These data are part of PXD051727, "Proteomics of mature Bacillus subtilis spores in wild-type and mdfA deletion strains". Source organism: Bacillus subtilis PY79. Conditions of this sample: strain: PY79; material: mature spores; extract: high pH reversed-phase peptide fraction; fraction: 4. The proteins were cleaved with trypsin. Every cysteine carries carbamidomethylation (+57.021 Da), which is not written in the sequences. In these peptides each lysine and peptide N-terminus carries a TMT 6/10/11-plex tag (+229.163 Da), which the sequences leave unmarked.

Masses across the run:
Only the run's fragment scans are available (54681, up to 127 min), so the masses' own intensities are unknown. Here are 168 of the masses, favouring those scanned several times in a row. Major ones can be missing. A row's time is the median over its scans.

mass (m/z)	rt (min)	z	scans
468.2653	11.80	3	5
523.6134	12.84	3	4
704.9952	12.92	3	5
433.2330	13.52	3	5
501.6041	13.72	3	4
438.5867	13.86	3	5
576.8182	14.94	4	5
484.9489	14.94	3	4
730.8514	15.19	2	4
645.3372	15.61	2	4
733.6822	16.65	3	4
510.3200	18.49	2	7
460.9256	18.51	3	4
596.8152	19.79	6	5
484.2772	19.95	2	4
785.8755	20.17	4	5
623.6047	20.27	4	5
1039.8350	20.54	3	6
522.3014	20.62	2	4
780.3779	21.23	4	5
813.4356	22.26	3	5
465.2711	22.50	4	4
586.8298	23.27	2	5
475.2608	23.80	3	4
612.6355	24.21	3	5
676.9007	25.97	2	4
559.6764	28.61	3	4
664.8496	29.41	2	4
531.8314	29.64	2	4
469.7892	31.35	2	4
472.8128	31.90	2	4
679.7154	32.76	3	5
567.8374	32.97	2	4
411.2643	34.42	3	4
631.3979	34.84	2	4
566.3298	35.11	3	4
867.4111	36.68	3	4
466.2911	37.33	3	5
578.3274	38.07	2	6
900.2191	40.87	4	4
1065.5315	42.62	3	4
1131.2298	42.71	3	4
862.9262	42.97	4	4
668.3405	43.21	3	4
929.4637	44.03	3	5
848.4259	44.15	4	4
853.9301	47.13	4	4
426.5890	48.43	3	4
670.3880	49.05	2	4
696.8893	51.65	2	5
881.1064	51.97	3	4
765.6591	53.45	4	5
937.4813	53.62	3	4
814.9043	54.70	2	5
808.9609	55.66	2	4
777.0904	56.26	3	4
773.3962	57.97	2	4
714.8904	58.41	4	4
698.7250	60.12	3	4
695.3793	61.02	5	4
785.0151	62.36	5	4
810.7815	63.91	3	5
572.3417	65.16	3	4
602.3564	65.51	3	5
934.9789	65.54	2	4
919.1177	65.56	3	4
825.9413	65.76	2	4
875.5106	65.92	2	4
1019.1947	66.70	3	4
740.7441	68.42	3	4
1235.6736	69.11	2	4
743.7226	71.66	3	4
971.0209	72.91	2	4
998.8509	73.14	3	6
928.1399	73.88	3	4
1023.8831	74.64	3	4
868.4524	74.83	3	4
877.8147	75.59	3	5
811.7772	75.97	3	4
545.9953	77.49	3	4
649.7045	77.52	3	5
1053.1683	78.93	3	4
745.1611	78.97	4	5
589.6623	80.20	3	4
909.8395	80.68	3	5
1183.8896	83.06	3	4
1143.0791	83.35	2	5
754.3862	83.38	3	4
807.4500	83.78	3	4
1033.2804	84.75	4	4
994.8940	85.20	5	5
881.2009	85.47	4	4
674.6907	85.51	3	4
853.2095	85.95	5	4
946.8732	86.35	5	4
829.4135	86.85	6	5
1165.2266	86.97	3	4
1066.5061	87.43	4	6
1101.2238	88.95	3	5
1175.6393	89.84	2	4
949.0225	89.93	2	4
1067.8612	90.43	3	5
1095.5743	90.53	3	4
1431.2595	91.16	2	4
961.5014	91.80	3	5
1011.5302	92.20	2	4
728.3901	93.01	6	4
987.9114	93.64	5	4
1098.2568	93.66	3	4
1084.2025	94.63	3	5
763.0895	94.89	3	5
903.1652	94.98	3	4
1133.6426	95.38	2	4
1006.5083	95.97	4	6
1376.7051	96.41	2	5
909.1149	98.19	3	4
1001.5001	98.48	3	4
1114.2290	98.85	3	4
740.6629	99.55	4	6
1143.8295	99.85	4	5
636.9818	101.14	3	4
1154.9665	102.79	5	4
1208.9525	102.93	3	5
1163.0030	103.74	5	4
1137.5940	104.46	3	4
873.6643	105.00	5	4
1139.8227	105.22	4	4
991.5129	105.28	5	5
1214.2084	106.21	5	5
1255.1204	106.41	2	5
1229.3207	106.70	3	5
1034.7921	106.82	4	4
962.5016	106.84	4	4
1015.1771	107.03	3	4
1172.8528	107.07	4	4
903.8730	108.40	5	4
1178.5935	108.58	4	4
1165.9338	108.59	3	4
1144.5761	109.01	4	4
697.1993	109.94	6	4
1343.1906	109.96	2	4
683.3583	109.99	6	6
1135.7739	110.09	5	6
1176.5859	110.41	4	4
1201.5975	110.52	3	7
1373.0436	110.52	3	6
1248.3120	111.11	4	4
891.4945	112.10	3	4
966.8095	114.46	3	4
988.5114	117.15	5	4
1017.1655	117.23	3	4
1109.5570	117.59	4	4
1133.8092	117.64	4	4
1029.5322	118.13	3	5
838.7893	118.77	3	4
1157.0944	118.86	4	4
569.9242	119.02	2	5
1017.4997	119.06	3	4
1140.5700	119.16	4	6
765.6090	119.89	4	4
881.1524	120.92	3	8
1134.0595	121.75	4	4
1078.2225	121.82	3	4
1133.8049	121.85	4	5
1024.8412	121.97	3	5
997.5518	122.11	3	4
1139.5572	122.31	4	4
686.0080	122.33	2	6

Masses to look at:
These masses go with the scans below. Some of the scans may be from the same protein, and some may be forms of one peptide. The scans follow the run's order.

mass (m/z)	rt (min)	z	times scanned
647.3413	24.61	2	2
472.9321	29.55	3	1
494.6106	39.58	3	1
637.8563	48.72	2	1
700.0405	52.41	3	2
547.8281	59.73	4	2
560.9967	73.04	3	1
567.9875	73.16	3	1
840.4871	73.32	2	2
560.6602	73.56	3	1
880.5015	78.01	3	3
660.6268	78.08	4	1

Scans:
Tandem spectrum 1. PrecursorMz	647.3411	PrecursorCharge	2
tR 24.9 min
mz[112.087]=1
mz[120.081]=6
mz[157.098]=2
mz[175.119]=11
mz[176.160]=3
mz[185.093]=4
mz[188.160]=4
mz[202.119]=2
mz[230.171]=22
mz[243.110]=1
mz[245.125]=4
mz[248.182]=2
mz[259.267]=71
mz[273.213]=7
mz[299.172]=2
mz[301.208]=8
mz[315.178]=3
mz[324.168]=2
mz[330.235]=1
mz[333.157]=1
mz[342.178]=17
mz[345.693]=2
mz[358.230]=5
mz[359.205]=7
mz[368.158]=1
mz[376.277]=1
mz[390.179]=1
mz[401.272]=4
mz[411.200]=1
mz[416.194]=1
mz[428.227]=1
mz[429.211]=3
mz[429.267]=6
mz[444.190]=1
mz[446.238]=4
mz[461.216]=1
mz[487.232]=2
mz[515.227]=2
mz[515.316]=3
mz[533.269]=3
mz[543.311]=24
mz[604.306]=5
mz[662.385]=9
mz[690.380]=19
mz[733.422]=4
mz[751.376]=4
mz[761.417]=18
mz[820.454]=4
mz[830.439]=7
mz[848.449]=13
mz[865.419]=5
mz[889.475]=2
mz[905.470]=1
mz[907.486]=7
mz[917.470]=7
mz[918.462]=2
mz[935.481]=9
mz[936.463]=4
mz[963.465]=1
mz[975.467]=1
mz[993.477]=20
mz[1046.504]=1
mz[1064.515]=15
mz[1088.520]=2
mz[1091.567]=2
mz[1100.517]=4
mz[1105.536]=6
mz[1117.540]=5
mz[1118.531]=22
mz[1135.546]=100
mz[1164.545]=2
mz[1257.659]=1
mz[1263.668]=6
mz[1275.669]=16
Sequence: AGANFASSPSR (0.99)
From: Sporulation-specific protease YabG (yabG, P37548)
Marked peaks:
y1: 175.119
y3: 359.205
y4: 446.238
y5: 533.269
y6: 604.306
y7: 751.376
y8: 865.419
y9: 936.463
y10: 993.477
b1: 301.208
b2: 358.230
b3: 429.267
b4: 543.311
b5: 690.380
b6: 761.417
b7: 848.449
b8: 935.481
y2-NH3: 245.125
y3-NH3: 342.178
y4-H2O: 428.227
y4-NH3: 429.211
y10-H2O: 975.467
b7-H2O: 830.439
b8-H2O: 917.470
b8-NH3: 918.462
a1: 273.213
a2: 330.235
a3: 401.272
a4: 515.316
a5: 662.385
a6: 733.422
a7: 820.454
a8: 907.486
internal GAN: 243.110
internal ANF: 333.157
internal GANF: 390.179
imm(R-NH3): 112.087
imm(F): 120.081
whole tag: 230.171

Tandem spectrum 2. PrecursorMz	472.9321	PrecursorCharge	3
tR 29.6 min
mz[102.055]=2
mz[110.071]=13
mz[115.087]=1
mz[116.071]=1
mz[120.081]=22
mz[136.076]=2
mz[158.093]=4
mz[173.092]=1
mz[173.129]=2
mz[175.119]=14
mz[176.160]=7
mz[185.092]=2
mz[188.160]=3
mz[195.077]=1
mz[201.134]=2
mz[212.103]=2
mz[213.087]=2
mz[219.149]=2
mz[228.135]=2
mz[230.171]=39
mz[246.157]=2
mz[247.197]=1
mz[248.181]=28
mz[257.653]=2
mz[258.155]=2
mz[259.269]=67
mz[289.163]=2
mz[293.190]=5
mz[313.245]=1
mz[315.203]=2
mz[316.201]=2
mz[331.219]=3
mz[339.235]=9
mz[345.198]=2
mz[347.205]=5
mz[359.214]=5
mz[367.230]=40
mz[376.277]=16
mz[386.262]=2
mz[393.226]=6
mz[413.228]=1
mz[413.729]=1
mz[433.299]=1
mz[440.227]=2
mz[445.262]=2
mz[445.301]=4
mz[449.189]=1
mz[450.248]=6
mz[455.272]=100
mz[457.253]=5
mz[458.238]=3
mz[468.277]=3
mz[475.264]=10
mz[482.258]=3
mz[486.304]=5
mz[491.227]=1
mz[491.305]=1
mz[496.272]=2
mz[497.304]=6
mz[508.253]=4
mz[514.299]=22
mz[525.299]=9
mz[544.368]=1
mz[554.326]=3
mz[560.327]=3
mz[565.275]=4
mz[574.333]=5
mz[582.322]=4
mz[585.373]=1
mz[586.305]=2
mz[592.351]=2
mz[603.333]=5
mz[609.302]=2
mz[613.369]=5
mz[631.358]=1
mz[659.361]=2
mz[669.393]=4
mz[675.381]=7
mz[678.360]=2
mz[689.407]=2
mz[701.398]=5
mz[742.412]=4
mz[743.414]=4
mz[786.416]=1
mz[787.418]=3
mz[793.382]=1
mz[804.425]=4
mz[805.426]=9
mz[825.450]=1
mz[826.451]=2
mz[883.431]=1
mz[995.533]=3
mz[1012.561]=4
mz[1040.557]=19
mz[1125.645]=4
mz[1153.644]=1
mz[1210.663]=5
Sequence: HFVETVQTAR (0.99)
From: Sporulation-specific protease YabG (yabG, P37548)
Marked peaks:
y1: 175.119
y2: 246.157
y3: 347.205
y4: 475.264
y5: 574.333
y6: 675.381
y7: 804.425
b1: 367.230
b2: 514.299
b2++: 257.653
b3: 613.369
b4: 742.412
y1-NH3: 158.093
y4-H2O: 457.253
y4-NH3: 458.238
y7-H2O: 786.416
b5-H2O: 825.450
b5-H2O++: 413.228
a1: 339.235
a2: 486.304
a3: 585.373
imm(E): 102.055
imm(H): 110.071
imm(F): 120.081
whole tag: 230.171

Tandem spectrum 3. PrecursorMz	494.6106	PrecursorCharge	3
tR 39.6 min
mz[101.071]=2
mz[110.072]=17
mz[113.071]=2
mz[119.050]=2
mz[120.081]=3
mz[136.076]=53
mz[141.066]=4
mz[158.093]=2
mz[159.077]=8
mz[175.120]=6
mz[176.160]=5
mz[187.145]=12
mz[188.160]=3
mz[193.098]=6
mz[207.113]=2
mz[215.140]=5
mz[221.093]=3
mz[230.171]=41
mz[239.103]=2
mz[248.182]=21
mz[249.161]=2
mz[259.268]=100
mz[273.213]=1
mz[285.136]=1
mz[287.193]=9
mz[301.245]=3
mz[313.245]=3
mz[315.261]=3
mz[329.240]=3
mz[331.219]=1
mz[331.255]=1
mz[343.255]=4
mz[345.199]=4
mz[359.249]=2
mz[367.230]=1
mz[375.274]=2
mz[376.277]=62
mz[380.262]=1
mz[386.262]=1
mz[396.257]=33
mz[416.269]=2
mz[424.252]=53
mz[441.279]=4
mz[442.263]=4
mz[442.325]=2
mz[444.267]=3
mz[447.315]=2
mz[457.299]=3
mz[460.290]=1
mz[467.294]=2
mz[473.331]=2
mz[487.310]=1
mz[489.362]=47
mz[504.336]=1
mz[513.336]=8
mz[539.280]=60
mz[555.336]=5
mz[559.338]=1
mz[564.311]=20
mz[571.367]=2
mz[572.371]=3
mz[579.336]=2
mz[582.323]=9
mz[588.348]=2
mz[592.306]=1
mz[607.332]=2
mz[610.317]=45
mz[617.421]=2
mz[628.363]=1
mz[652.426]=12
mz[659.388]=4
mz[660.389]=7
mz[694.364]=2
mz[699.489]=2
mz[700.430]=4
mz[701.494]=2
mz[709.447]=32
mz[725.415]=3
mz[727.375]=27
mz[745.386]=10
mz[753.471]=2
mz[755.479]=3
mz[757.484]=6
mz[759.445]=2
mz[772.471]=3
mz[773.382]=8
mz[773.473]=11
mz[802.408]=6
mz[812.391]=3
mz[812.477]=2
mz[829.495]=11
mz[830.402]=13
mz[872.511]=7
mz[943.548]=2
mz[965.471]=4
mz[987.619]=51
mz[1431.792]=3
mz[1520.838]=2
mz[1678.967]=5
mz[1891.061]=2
Sequence: GHN(+0.98)AYGYLK (0.99)
From: Peptide chain release factor 2 (prfB, P28367)
Marked peaks:
y1: 376.277
y2: 489.362
y3: 652.426
y4: 709.447
y5: 872.511
y6: 943.548
b1: 287.193
b2: 424.252
b3: 539.280
b4: 610.317
b5: 773.382
b6: 830.402
y1-NH3: 359.249
b4-H2O: 592.306
b6-H2O: 812.391
a2: 396.257
a4: 582.323
a5: 745.386
a6: 802.408
internal YG-CO: 193.098
internal YG: 221.093
imm(H): 110.072
imm(Y): 136.076
whole tag: 230.171

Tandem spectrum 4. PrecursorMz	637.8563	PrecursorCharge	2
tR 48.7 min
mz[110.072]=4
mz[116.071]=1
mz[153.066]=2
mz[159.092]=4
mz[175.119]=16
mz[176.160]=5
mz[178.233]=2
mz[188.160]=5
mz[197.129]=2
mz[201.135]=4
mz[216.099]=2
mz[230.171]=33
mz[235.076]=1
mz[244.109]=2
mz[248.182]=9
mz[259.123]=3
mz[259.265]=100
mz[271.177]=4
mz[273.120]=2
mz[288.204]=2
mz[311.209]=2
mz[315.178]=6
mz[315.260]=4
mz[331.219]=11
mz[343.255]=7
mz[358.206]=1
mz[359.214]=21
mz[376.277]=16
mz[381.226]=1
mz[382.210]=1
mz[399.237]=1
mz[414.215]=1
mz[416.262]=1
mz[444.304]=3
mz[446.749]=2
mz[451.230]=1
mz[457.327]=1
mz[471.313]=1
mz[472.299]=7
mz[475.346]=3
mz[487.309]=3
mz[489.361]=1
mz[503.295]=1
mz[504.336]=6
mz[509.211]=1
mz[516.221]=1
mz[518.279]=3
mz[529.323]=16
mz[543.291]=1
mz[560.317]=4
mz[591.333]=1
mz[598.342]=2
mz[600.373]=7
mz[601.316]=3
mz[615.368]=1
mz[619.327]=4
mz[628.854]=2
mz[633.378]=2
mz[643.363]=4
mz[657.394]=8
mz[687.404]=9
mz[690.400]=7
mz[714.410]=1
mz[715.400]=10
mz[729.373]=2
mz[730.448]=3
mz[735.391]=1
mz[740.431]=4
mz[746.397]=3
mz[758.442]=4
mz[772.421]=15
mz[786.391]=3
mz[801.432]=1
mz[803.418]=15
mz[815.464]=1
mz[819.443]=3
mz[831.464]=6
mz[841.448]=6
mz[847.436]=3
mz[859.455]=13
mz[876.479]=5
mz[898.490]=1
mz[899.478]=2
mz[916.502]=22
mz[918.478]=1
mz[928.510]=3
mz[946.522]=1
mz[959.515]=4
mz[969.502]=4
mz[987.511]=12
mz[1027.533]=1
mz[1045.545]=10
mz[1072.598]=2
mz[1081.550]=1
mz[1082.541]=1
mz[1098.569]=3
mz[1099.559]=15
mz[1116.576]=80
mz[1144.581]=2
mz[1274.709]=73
Sequence: EIGWGSQIR (0.99)
From: Peptide chain release factor 2 (prfB, P28367)
Marked peaks:
y1: 175.119
y2: 288.204
y3: 416.262
y4: 503.295
y5: 560.317
y6: 746.397
y7: 803.418
y8: 916.502
b1: 359.214
b2: 472.299
b3: 529.323
b4: 715.400
b5: 772.421
b6: 859.455
b7: 987.511
y2-NH3: 271.177
y3-NH3: 399.237
y5-NH3: 543.291
y6-NH3: 729.373
y7-NH3: 786.391
y8-H2O: 898.490
y8-NH3: 899.478
b6-H2O: 841.448
b7-H2O: 969.502
a1: 331.219
a2: 444.304
a4: 687.404
a6: 831.464
a7: 959.515
precursor-H2O++: 628.854
precursor: 1274.709
internal GSQ: 273.120
internal IGWG: 414.215
imm(W): 159.092
whole tag: 230.171
Another precursor seems to contribute: LWAGTTSM(+15.99)EGEQK (3+), giving y1 376.277, y2 504.336, b3 600.373, y3 633.378, b4 657.394, y4 690.400, b5 758.442, y5 819.443, b7 946.522

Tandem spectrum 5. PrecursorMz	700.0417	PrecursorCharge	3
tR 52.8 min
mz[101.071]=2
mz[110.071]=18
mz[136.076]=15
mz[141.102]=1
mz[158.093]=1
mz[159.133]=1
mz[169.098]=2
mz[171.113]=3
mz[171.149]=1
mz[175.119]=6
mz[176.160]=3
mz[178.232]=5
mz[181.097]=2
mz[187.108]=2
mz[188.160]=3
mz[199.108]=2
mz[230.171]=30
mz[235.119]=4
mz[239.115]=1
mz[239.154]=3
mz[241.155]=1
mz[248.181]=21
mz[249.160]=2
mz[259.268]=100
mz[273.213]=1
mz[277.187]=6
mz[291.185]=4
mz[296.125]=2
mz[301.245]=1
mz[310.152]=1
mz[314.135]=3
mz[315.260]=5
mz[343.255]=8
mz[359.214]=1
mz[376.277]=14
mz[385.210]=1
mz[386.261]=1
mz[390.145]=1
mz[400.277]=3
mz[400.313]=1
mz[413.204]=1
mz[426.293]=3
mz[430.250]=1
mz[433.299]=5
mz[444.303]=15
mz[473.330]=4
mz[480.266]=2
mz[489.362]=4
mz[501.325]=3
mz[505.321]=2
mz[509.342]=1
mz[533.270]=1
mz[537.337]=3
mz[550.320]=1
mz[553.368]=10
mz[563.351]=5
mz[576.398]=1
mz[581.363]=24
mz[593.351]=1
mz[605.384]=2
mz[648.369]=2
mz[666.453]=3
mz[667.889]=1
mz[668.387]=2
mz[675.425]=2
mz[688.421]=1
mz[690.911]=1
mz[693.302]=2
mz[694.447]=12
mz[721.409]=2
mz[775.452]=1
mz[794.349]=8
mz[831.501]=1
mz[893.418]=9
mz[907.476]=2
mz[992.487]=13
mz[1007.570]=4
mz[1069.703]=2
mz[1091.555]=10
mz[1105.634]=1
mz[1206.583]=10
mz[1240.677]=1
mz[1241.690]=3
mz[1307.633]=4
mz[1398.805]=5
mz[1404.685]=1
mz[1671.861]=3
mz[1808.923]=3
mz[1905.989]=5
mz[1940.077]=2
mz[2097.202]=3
Sequence: ITHLPTN(+0.98)VVVTCQTER (0.99)
From: Peptide chain release factor 2 (prfB, P28367)
Marked peaks:
y1: 175.119
y4: 533.270
y5: 693.302
y6: 794.349
y7: 893.418
y8: 992.487
y9: 1091.555
y10: 1206.583
y11: 1307.633
y12: 1404.685
b1: 343.255
b2: 444.303
b3: 581.363
b3++: 291.185
b4: 694.447
b7: 1007.570
y1-NH3: 158.093
b2-H2O: 426.293
b3-H2O: 563.351
b15-H2O: 1905.989
a1: 315.260
a3: 553.368
a4: 666.453
internal PTN(+0.98)-H2O: 296.125
internal PTN(+0.98): 314.135
internal TCQ: 390.145
internal PTN(+0.98)V: 413.204
imm(Q): 101.071
imm(H): 110.071
whole tag: 230.171

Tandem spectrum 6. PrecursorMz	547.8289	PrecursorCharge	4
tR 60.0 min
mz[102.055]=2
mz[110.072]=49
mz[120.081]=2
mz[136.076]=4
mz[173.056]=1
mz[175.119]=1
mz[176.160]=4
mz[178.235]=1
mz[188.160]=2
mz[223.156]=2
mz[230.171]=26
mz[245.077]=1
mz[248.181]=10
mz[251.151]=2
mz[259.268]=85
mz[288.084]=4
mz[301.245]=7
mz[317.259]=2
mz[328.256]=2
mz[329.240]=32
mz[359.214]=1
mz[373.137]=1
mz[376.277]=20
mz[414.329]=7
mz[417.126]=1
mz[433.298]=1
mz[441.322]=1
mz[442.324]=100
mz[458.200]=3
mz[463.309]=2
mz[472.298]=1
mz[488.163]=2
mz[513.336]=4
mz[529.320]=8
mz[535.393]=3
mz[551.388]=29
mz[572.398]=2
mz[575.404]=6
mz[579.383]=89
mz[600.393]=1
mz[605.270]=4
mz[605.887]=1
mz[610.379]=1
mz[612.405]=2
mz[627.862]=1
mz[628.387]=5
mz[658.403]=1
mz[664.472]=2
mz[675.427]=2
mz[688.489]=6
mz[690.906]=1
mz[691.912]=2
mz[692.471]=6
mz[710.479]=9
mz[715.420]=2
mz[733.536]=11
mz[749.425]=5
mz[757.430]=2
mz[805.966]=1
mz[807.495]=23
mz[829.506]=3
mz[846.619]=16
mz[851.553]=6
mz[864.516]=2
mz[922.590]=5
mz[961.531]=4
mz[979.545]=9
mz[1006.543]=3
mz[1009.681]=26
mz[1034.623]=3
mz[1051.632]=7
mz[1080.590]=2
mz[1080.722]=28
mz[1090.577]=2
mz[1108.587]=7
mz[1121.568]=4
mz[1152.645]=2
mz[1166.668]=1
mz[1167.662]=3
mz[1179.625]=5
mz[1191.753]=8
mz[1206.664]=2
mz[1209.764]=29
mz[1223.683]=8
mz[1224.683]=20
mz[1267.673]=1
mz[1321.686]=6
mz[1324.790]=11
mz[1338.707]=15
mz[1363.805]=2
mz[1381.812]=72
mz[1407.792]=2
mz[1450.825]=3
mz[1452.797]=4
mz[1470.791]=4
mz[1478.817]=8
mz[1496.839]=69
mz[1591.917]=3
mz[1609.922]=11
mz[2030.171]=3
Sequence: VLHLDGDEAYLKK (0.99)
From: Sporulation-specific protease YabG (yabG, P37548)
Marked peaks:
y1: 376.277
y2: 733.536
y3: 846.619
y4: 1009.681
y5: 1080.722
y6: 1209.764
y7: 1324.790
y8: 1381.812
y9: 1496.839
y10: 1609.922
b1: 329.240
b2: 442.324
b3: 579.383
b4: 692.471
b5: 807.495
b6: 864.516
b7: 979.545
b8: 1108.587
b9: 1179.625
y6-H2O: 1191.753
y8-H2O: 1363.805
y9-H2O: 1478.817
y10-H2O: 1591.917
b7-H2O: 961.531
b8-H2O: 1090.577
a1: 301.245
a2: 414.329
a3: 551.388
a4: 664.472
a8: 1080.590
internal DG: 173.056
internal LH-CO: 223.156
internal DE: 245.077
internal LH: 251.151
internal DGD: 288.084
internal GDEA: 373.137
internal DGDE: 417.126
imm(E): 102.055
imm(H): 110.072
imm(Y): 136.076
whole tag: 230.171

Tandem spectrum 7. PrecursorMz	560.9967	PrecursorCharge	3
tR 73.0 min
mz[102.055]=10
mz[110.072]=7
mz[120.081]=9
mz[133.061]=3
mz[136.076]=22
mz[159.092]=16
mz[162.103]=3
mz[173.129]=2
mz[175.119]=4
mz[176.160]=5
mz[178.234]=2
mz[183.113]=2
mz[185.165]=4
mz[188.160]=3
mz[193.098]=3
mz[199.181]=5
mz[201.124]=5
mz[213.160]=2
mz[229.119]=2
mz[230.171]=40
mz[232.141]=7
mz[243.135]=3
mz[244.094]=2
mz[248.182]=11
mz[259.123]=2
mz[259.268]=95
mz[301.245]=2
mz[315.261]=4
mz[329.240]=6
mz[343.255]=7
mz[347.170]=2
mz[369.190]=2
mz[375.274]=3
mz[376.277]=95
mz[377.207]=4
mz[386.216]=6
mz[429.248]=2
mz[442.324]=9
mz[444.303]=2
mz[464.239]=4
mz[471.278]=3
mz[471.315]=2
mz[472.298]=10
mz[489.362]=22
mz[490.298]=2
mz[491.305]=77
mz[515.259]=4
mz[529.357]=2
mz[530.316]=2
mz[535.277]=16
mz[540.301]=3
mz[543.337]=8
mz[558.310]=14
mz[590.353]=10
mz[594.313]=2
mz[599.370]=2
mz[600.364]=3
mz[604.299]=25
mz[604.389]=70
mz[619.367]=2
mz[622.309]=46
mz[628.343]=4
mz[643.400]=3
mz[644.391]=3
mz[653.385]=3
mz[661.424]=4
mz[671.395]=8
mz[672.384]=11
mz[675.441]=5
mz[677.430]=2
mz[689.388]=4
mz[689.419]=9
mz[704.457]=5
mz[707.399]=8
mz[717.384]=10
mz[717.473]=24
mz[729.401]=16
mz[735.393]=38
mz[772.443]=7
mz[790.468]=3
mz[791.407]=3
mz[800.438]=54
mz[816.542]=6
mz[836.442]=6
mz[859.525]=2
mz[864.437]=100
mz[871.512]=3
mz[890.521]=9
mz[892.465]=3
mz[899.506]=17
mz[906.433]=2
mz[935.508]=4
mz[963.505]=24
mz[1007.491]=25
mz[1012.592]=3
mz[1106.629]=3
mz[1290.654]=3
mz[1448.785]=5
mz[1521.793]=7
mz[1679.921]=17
Sequence: M(+15.99)SASIEVLLDK with an M+1 precursor (0.99)
From: Sporulation-specific protease YabG (yabG, P37548)
Marked peaks:
y1: 376.277
y2: 491.305
y3: 604.389
y4: 717.473
y5: 816.542
b1: 377.207
b2: 464.239
b3: 535.277
b4: 622.309
b5: 735.393
b6: 864.437
b7: 963.505
y9-NH3++: 600.364
b3-CH4SO: 471.278
b4-CH4SO: 558.310
b4-H2O: 604.299
b5-CH4SO: 671.395
b5-H2O: 717.384
b6-CH4SO: 800.438
b7-CH4SO: 899.506
b8-CH4SO: 1012.592
a4: 594.313
a5: 707.399
a6: 836.442
a7: 935.508
internal SI-CO: 173.129
internal SI-H2O: 183.113
internal VL-CO: 185.165
internal SI: 201.124
internal VL: 213.160
internal EV: 229.119
internal IE: 243.135
imm(E): 102.055
whole tag: 230.171

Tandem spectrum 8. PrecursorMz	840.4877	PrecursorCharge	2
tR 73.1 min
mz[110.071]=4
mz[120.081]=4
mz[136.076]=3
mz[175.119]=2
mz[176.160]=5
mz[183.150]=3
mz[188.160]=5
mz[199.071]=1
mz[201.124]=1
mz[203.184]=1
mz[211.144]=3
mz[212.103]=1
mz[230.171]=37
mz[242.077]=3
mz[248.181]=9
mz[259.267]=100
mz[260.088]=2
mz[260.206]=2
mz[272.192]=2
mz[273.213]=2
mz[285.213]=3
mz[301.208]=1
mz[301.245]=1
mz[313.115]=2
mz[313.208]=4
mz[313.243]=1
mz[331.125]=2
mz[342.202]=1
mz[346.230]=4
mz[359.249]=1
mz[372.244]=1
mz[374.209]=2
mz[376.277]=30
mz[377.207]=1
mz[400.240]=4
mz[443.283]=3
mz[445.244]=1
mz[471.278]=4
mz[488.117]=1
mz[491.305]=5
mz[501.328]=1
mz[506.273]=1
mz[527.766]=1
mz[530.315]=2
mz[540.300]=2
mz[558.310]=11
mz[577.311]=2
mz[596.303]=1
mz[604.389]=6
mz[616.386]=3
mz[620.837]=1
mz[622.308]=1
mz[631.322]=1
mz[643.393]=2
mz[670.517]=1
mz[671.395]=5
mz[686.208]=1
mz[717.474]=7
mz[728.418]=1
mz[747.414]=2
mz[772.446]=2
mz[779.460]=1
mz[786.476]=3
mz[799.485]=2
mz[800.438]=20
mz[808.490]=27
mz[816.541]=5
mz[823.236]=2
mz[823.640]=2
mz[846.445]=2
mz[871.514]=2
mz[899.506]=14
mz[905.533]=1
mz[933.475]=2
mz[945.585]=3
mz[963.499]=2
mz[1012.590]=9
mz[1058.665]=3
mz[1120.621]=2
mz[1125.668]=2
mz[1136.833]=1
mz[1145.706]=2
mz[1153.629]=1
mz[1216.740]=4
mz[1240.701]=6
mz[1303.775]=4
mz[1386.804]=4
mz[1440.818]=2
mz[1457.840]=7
Sequence: M(+15.99)SASIEVLLDK (0.99)
From: Sporulation-specific protease YabG (yabG, P37548)
Marked peaks:
y1: 376.277
y2: 491.305
y3: 604.389
y4: 717.474
y5: 816.541
y6: 945.585
y7: 1058.665
y8: 1145.706
y9: 1216.740
y10: 1303.775
b1: 377.207
b4: 622.308
b7: 963.499
y1-NH3: 359.249
b2-CH4SO: 400.240
b3-CH4SO: 471.278
b4-CH4SO: 558.310
b5-CH4SO: 671.395
b6-CH4SO: 800.438
b7-CH4SO: 899.506
b8-CH4SO: 1012.590
b9-CH4SO: 1125.668
b10-CH4SO: 1240.701
precursor-CH4SO++: 808.490
whole tag: 230.171

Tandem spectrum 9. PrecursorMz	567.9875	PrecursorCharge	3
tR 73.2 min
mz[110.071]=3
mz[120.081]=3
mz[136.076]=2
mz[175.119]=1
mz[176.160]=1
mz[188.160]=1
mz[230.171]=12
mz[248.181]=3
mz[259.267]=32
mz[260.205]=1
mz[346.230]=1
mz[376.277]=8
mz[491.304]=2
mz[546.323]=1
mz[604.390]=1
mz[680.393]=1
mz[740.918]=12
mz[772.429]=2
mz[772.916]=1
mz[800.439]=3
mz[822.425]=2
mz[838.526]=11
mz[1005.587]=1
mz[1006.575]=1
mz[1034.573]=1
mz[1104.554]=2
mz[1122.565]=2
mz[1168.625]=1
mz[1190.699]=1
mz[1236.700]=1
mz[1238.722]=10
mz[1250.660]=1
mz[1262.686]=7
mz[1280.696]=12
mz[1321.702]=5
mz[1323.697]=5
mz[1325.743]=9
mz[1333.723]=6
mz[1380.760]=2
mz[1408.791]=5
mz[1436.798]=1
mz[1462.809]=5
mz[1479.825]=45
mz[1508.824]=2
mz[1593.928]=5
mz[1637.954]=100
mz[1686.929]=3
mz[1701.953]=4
Sequence: M(+15.99)SASIEVLLDK plus a sodium ion in place of a proton (+21.982 Da), site not determined (0.35); else another sequence or form (0.65)
From: Sporulation-specific protease YabG (yabG, P37548), if the peptide is right
Marked peaks:
y1: 376.277
y2: 491.304
y3: 604.390
y9: 1238.722
y10: 1325.743
b6-CH4SO: 822.425
b8-CH4SO: 1034.573
b10-CH4SO: 1262.686
precursor: 1701.953
whole tag: 230.171

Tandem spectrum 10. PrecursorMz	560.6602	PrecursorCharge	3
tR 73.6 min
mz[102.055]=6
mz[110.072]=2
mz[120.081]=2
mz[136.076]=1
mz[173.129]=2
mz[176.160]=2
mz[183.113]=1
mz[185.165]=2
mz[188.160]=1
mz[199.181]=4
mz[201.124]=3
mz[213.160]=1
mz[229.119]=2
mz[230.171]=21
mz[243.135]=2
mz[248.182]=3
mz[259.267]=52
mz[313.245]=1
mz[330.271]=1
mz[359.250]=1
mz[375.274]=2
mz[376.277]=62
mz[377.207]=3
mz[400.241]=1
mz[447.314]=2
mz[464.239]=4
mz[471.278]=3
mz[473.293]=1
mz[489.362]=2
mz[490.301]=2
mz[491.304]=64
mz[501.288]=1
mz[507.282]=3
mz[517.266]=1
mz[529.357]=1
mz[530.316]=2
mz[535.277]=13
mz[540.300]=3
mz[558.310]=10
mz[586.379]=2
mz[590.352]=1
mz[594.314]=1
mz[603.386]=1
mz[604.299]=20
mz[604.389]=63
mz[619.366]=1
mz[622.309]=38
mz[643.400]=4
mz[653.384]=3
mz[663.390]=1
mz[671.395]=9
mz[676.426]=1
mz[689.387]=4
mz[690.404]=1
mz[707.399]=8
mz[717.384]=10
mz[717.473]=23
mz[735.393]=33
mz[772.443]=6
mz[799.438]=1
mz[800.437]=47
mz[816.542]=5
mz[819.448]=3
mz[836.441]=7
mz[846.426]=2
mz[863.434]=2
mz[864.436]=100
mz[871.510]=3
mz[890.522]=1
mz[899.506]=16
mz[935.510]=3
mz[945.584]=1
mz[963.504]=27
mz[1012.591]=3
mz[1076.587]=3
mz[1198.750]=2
Same neutral mass as scan 8, in a different charge state and at about the same time. Shared peaks include scan 8's b4, b7, y1, y2, y3, y4, y5 and y6.
Sequence: M(+15.99)SASIEVLLDK (0.99)
From: Sporulation-specific protease YabG (yabG, P37548)
Marked peaks:
y1: 376.277
y2: 491.304
y3: 604.389
y4: 717.473
y5: 816.542
y6: 945.584
y6++: 473.293
b1: 377.207
b2: 464.239
b3: 535.277
b4: 622.309
b5: 735.393
b6: 864.436
b7: 963.504
b8: 1076.587
y1-NH3: 359.250
y3-H2O: 586.379
b2-CH4SO: 400.241
b3-CH4SO: 471.278
b3-H2O: 517.266
b4-CH4SO: 558.310
b4-H2O: 604.299
b5-CH4SO: 671.395
b5-H2O: 717.384
b6-CH4SO: 800.437
b6-H2O: 846.426
b7-CH4SO: 899.506
b8-CH4SO: 1012.591
a3: 507.282
a4: 594.314
a5: 707.399
a6: 836.441
a7: 935.510
internal SI-CO: 173.129
internal SI-H2O: 183.113
internal VL-CO: 185.165
internal SI: 201.124
internal VL: 213.160
internal EV: 229.119
internal IE: 243.135
imm(E): 102.055
whole tag: 230.171

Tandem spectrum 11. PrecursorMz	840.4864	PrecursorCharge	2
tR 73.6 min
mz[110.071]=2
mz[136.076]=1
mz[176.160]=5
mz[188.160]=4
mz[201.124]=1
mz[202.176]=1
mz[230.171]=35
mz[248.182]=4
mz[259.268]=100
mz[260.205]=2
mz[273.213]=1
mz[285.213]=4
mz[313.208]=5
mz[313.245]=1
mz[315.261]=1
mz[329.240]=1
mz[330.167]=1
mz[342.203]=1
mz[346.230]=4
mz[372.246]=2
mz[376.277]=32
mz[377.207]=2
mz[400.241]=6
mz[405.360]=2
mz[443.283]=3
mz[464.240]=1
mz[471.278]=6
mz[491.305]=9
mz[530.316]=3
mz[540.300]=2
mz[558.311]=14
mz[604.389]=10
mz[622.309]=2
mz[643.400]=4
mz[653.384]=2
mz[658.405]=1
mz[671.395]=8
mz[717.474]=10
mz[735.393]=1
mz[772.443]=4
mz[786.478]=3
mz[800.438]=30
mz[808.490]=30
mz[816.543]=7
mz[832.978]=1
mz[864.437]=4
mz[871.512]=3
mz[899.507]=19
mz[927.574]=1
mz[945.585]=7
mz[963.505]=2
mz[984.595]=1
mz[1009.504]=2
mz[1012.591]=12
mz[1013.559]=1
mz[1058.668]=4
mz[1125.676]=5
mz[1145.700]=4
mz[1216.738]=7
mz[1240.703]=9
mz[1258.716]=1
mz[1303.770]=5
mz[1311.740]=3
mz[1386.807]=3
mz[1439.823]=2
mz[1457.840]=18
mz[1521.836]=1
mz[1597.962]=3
The same neutral mass as scan 10, in a different charge state and at about the same time. The peaks in common include that scan's b6, b7, y1, y2, y3, y4, y5 and y6.
Sequence: M(+15.99)SASIEVLLDK (0.99)
From: Sporulation-specific protease YabG (yabG, P37548)
Marked peaks:
y1: 376.277
y2: 491.305
y3: 604.389
y4: 717.474
y5: 816.543
y6: 945.585
y7: 1058.668
y8: 1145.700
y9: 1216.738
y10: 1303.770
b1: 377.207
b2: 464.240
b4: 622.309
b5: 735.393
b6: 864.437
b7: 963.505
y6-H2O: 927.574
b2-CH4SO: 400.241
b3-CH4SO: 471.278
b4-CH4SO: 558.311
b5-CH4SO: 671.395
b6-CH4SO: 800.438
b7-CH4SO: 899.507
b8-CH4SO: 1012.591
b9-CH4SO: 1125.676
b10-CH4SO: 1240.703
precursor-CH4SO++: 808.490
internal SIE: 330.167
internal IEV: 342.203
whole tag: 230.171

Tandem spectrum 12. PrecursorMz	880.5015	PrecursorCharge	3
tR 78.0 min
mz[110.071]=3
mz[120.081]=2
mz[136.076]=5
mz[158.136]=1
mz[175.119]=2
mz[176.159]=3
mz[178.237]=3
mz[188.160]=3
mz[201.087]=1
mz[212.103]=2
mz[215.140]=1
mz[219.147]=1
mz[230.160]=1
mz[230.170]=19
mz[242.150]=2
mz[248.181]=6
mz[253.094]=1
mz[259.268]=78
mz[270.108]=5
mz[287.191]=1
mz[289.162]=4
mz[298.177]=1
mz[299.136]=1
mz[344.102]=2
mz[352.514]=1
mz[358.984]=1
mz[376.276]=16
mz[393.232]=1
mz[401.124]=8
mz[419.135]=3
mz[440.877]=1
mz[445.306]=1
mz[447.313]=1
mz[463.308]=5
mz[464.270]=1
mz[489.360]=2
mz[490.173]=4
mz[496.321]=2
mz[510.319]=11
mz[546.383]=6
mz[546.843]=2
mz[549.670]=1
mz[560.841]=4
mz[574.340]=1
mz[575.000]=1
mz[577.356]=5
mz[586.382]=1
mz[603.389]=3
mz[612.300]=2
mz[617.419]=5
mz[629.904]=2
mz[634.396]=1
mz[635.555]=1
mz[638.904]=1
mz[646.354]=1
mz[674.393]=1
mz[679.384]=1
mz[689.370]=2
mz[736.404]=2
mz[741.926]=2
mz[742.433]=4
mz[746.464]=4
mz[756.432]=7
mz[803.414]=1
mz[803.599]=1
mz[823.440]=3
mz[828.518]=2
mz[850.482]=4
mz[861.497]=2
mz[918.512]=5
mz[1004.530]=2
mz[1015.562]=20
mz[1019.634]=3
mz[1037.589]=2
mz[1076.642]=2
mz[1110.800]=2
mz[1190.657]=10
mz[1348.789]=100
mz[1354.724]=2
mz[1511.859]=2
Sequence: GFKVETLDYLPGDEAGIK (0.99)
From: Peptide chain release factor 2 (prfB, P28367)
Marked peaks:
y1: 376.276
y2: 489.360
y3: 546.383
y4: 617.419
y5: 746.464
y6: 861.497
y7: 918.512
y8: 1015.562
y10++: 646.354
b1: 287.191
b5: 1019.634
b5++: 510.319
b6++: 560.841
b8: 1348.789
b9: 1511.859
b9++: 756.432
internal EA: 201.087
internal TL: 215.140
internal AGI: 242.150
internal PGD: 270.108
imm(F): 120.081
imm(Y): 136.076
whole tag: 230.170

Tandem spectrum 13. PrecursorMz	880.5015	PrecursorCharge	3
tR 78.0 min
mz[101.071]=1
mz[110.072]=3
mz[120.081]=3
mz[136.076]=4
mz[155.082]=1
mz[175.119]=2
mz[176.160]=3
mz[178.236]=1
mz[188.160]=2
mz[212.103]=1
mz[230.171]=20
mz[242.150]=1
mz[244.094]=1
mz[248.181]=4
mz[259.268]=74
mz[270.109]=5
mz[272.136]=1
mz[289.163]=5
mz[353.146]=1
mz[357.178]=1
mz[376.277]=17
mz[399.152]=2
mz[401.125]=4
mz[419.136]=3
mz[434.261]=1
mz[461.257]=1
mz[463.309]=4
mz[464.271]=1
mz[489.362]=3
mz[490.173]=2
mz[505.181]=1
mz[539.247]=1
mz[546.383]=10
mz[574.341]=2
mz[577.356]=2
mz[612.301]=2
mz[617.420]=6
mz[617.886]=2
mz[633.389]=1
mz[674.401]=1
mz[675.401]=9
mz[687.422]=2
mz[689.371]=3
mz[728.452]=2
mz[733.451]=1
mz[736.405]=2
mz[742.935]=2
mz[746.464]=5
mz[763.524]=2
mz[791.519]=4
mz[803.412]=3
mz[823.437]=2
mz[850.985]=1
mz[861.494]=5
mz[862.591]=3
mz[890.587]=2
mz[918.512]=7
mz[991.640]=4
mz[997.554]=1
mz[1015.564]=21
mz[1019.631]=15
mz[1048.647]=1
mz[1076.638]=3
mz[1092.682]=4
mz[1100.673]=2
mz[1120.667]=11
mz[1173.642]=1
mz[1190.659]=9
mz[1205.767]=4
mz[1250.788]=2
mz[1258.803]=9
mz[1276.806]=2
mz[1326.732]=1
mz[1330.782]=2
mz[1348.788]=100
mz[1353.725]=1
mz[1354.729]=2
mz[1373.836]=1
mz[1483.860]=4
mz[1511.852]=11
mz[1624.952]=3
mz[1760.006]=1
The same precursor as scan 12 and at about the same time. The peaks in common include that scan's y1, y2, y3, y4, y5, y6, y7 and y8.
Sequence: GFKVETLDYLPGDEAGIK (0.99)
From: Peptide chain release factor 2 (prfB, P28367)
Marked peaks:
y1: 376.277
y2: 489.362
y3: 546.383
y4: 617.420
y5: 746.464
y6: 861.494
y7: 918.512
y8: 1015.564
b2: 434.261
b3: 791.519
b4: 890.587
b5: 1019.631
b8: 1348.788
b9: 1511.852
b10: 1624.952
y5-H2O: 728.452
y8-H2O: 997.554
b8-H2O: 1330.782
a3: 763.524
a4: 862.591
a5: 991.640
a9: 1483.860
internal PG: 155.082
internal AGI: 242.150
internal PGD: 270.109
internal PGDE: 399.152
internal KVET: 687.422
internal FKVE: 733.451
imm(F): 120.081
imm(Y): 136.076
whole tag: 230.171

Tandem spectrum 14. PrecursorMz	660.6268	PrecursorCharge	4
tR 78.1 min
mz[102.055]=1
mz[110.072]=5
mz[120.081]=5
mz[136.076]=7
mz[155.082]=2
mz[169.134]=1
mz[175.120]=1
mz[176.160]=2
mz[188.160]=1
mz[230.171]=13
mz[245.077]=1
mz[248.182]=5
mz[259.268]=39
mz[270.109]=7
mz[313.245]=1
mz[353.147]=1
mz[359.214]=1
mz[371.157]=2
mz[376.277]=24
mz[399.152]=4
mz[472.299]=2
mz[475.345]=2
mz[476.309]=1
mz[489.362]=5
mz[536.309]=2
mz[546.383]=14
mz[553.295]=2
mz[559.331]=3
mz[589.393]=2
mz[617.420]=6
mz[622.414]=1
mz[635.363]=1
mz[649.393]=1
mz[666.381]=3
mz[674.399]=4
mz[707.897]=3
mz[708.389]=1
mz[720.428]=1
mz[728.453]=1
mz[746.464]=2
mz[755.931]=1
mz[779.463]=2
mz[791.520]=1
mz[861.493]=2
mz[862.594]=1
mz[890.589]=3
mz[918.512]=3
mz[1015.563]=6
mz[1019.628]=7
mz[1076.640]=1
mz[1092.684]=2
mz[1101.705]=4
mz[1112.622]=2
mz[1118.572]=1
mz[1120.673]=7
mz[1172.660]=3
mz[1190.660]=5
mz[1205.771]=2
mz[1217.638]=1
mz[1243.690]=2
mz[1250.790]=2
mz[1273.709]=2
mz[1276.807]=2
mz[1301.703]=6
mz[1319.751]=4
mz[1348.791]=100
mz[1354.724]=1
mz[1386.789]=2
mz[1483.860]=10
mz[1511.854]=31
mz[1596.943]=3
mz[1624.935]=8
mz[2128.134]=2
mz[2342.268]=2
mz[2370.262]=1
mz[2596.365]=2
Same neutral mass as scan 12, in a different charge state and at about the same time. The peaks in common include that scan's y1, y2, y3, y4, y5, y6, y7 and y8.
Sequence: GFKVETLDYLPGDEAGIK (0.99)
From: Peptide chain release factor 2 (prfB, P28367)
Marked peaks:
y1: 376.277
y2: 489.362
y3: 546.383
y4: 617.420
y5: 746.464
y6: 861.493
y7: 918.512
y8: 1015.563
b3: 791.520
b4: 890.589
b5: 1019.628
b6: 1120.673
b8: 1348.791
b9: 1511.854
b10: 1624.935
y5-H2O: 728.453
y10-H2O: 1273.709
b8-NH3++: 666.381
a4: 862.594
a6: 1092.684
a9: 1483.860
a10: 1596.943
internal PG: 155.082
internal DE: 245.077
internal PGD: 270.109
internal PGDE: 399.152
imm(E): 102.055
imm(F): 120.081
imm(Y): 136.076
whole tag: 230.171

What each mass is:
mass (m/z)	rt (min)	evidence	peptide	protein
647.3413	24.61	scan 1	AGANFASSPSR	yabG
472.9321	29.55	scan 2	HFVETVQTAR	yabG
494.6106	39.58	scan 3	GHN(+0.98)AYGYLK	prfB
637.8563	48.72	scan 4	EIGWGSQIR	prfB
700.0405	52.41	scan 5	ITHLPTN(+0.98)VVVTCQTER	prfB
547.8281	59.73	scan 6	VLHLDGDEAYLKK	yabG
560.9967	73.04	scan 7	M(+15.99)SASIEVLLDK with an M+1 precursor	yabG
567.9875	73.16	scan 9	M(+15.99)SASIEVLLDK with a sodium ion in place of a proton (+21.982 Da) (unlocalised) (only a guess)	yabG, if the peptide is right
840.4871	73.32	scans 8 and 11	M(+15.99)SASIEVLLDK	yabG
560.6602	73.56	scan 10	M(+15.99)SASIEVLLDK	yabG
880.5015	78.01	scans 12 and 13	GFKVETLDYLPGDEAGIK	prfB
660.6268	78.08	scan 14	GFKVETLDYLPGDEAGIK	prfB

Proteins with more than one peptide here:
- Scans 1, 2, 6, 7, 8, 10 and 11: 4 peptides of Sporulation-specific protease YabG (yabG, P37548). These scans cover residues 111-123, 145-155, 187-196 and 222-232 of its 290 residues. Scan 9 may belong here too.
- Scans 3, 4, 5, 12, 13 and 14: 4 peptides of Peptide chain release factor 2 (prfB, P28367). These scans cover residues 159-176, 184-192, 262-277 and 315-323 of its 366 residues.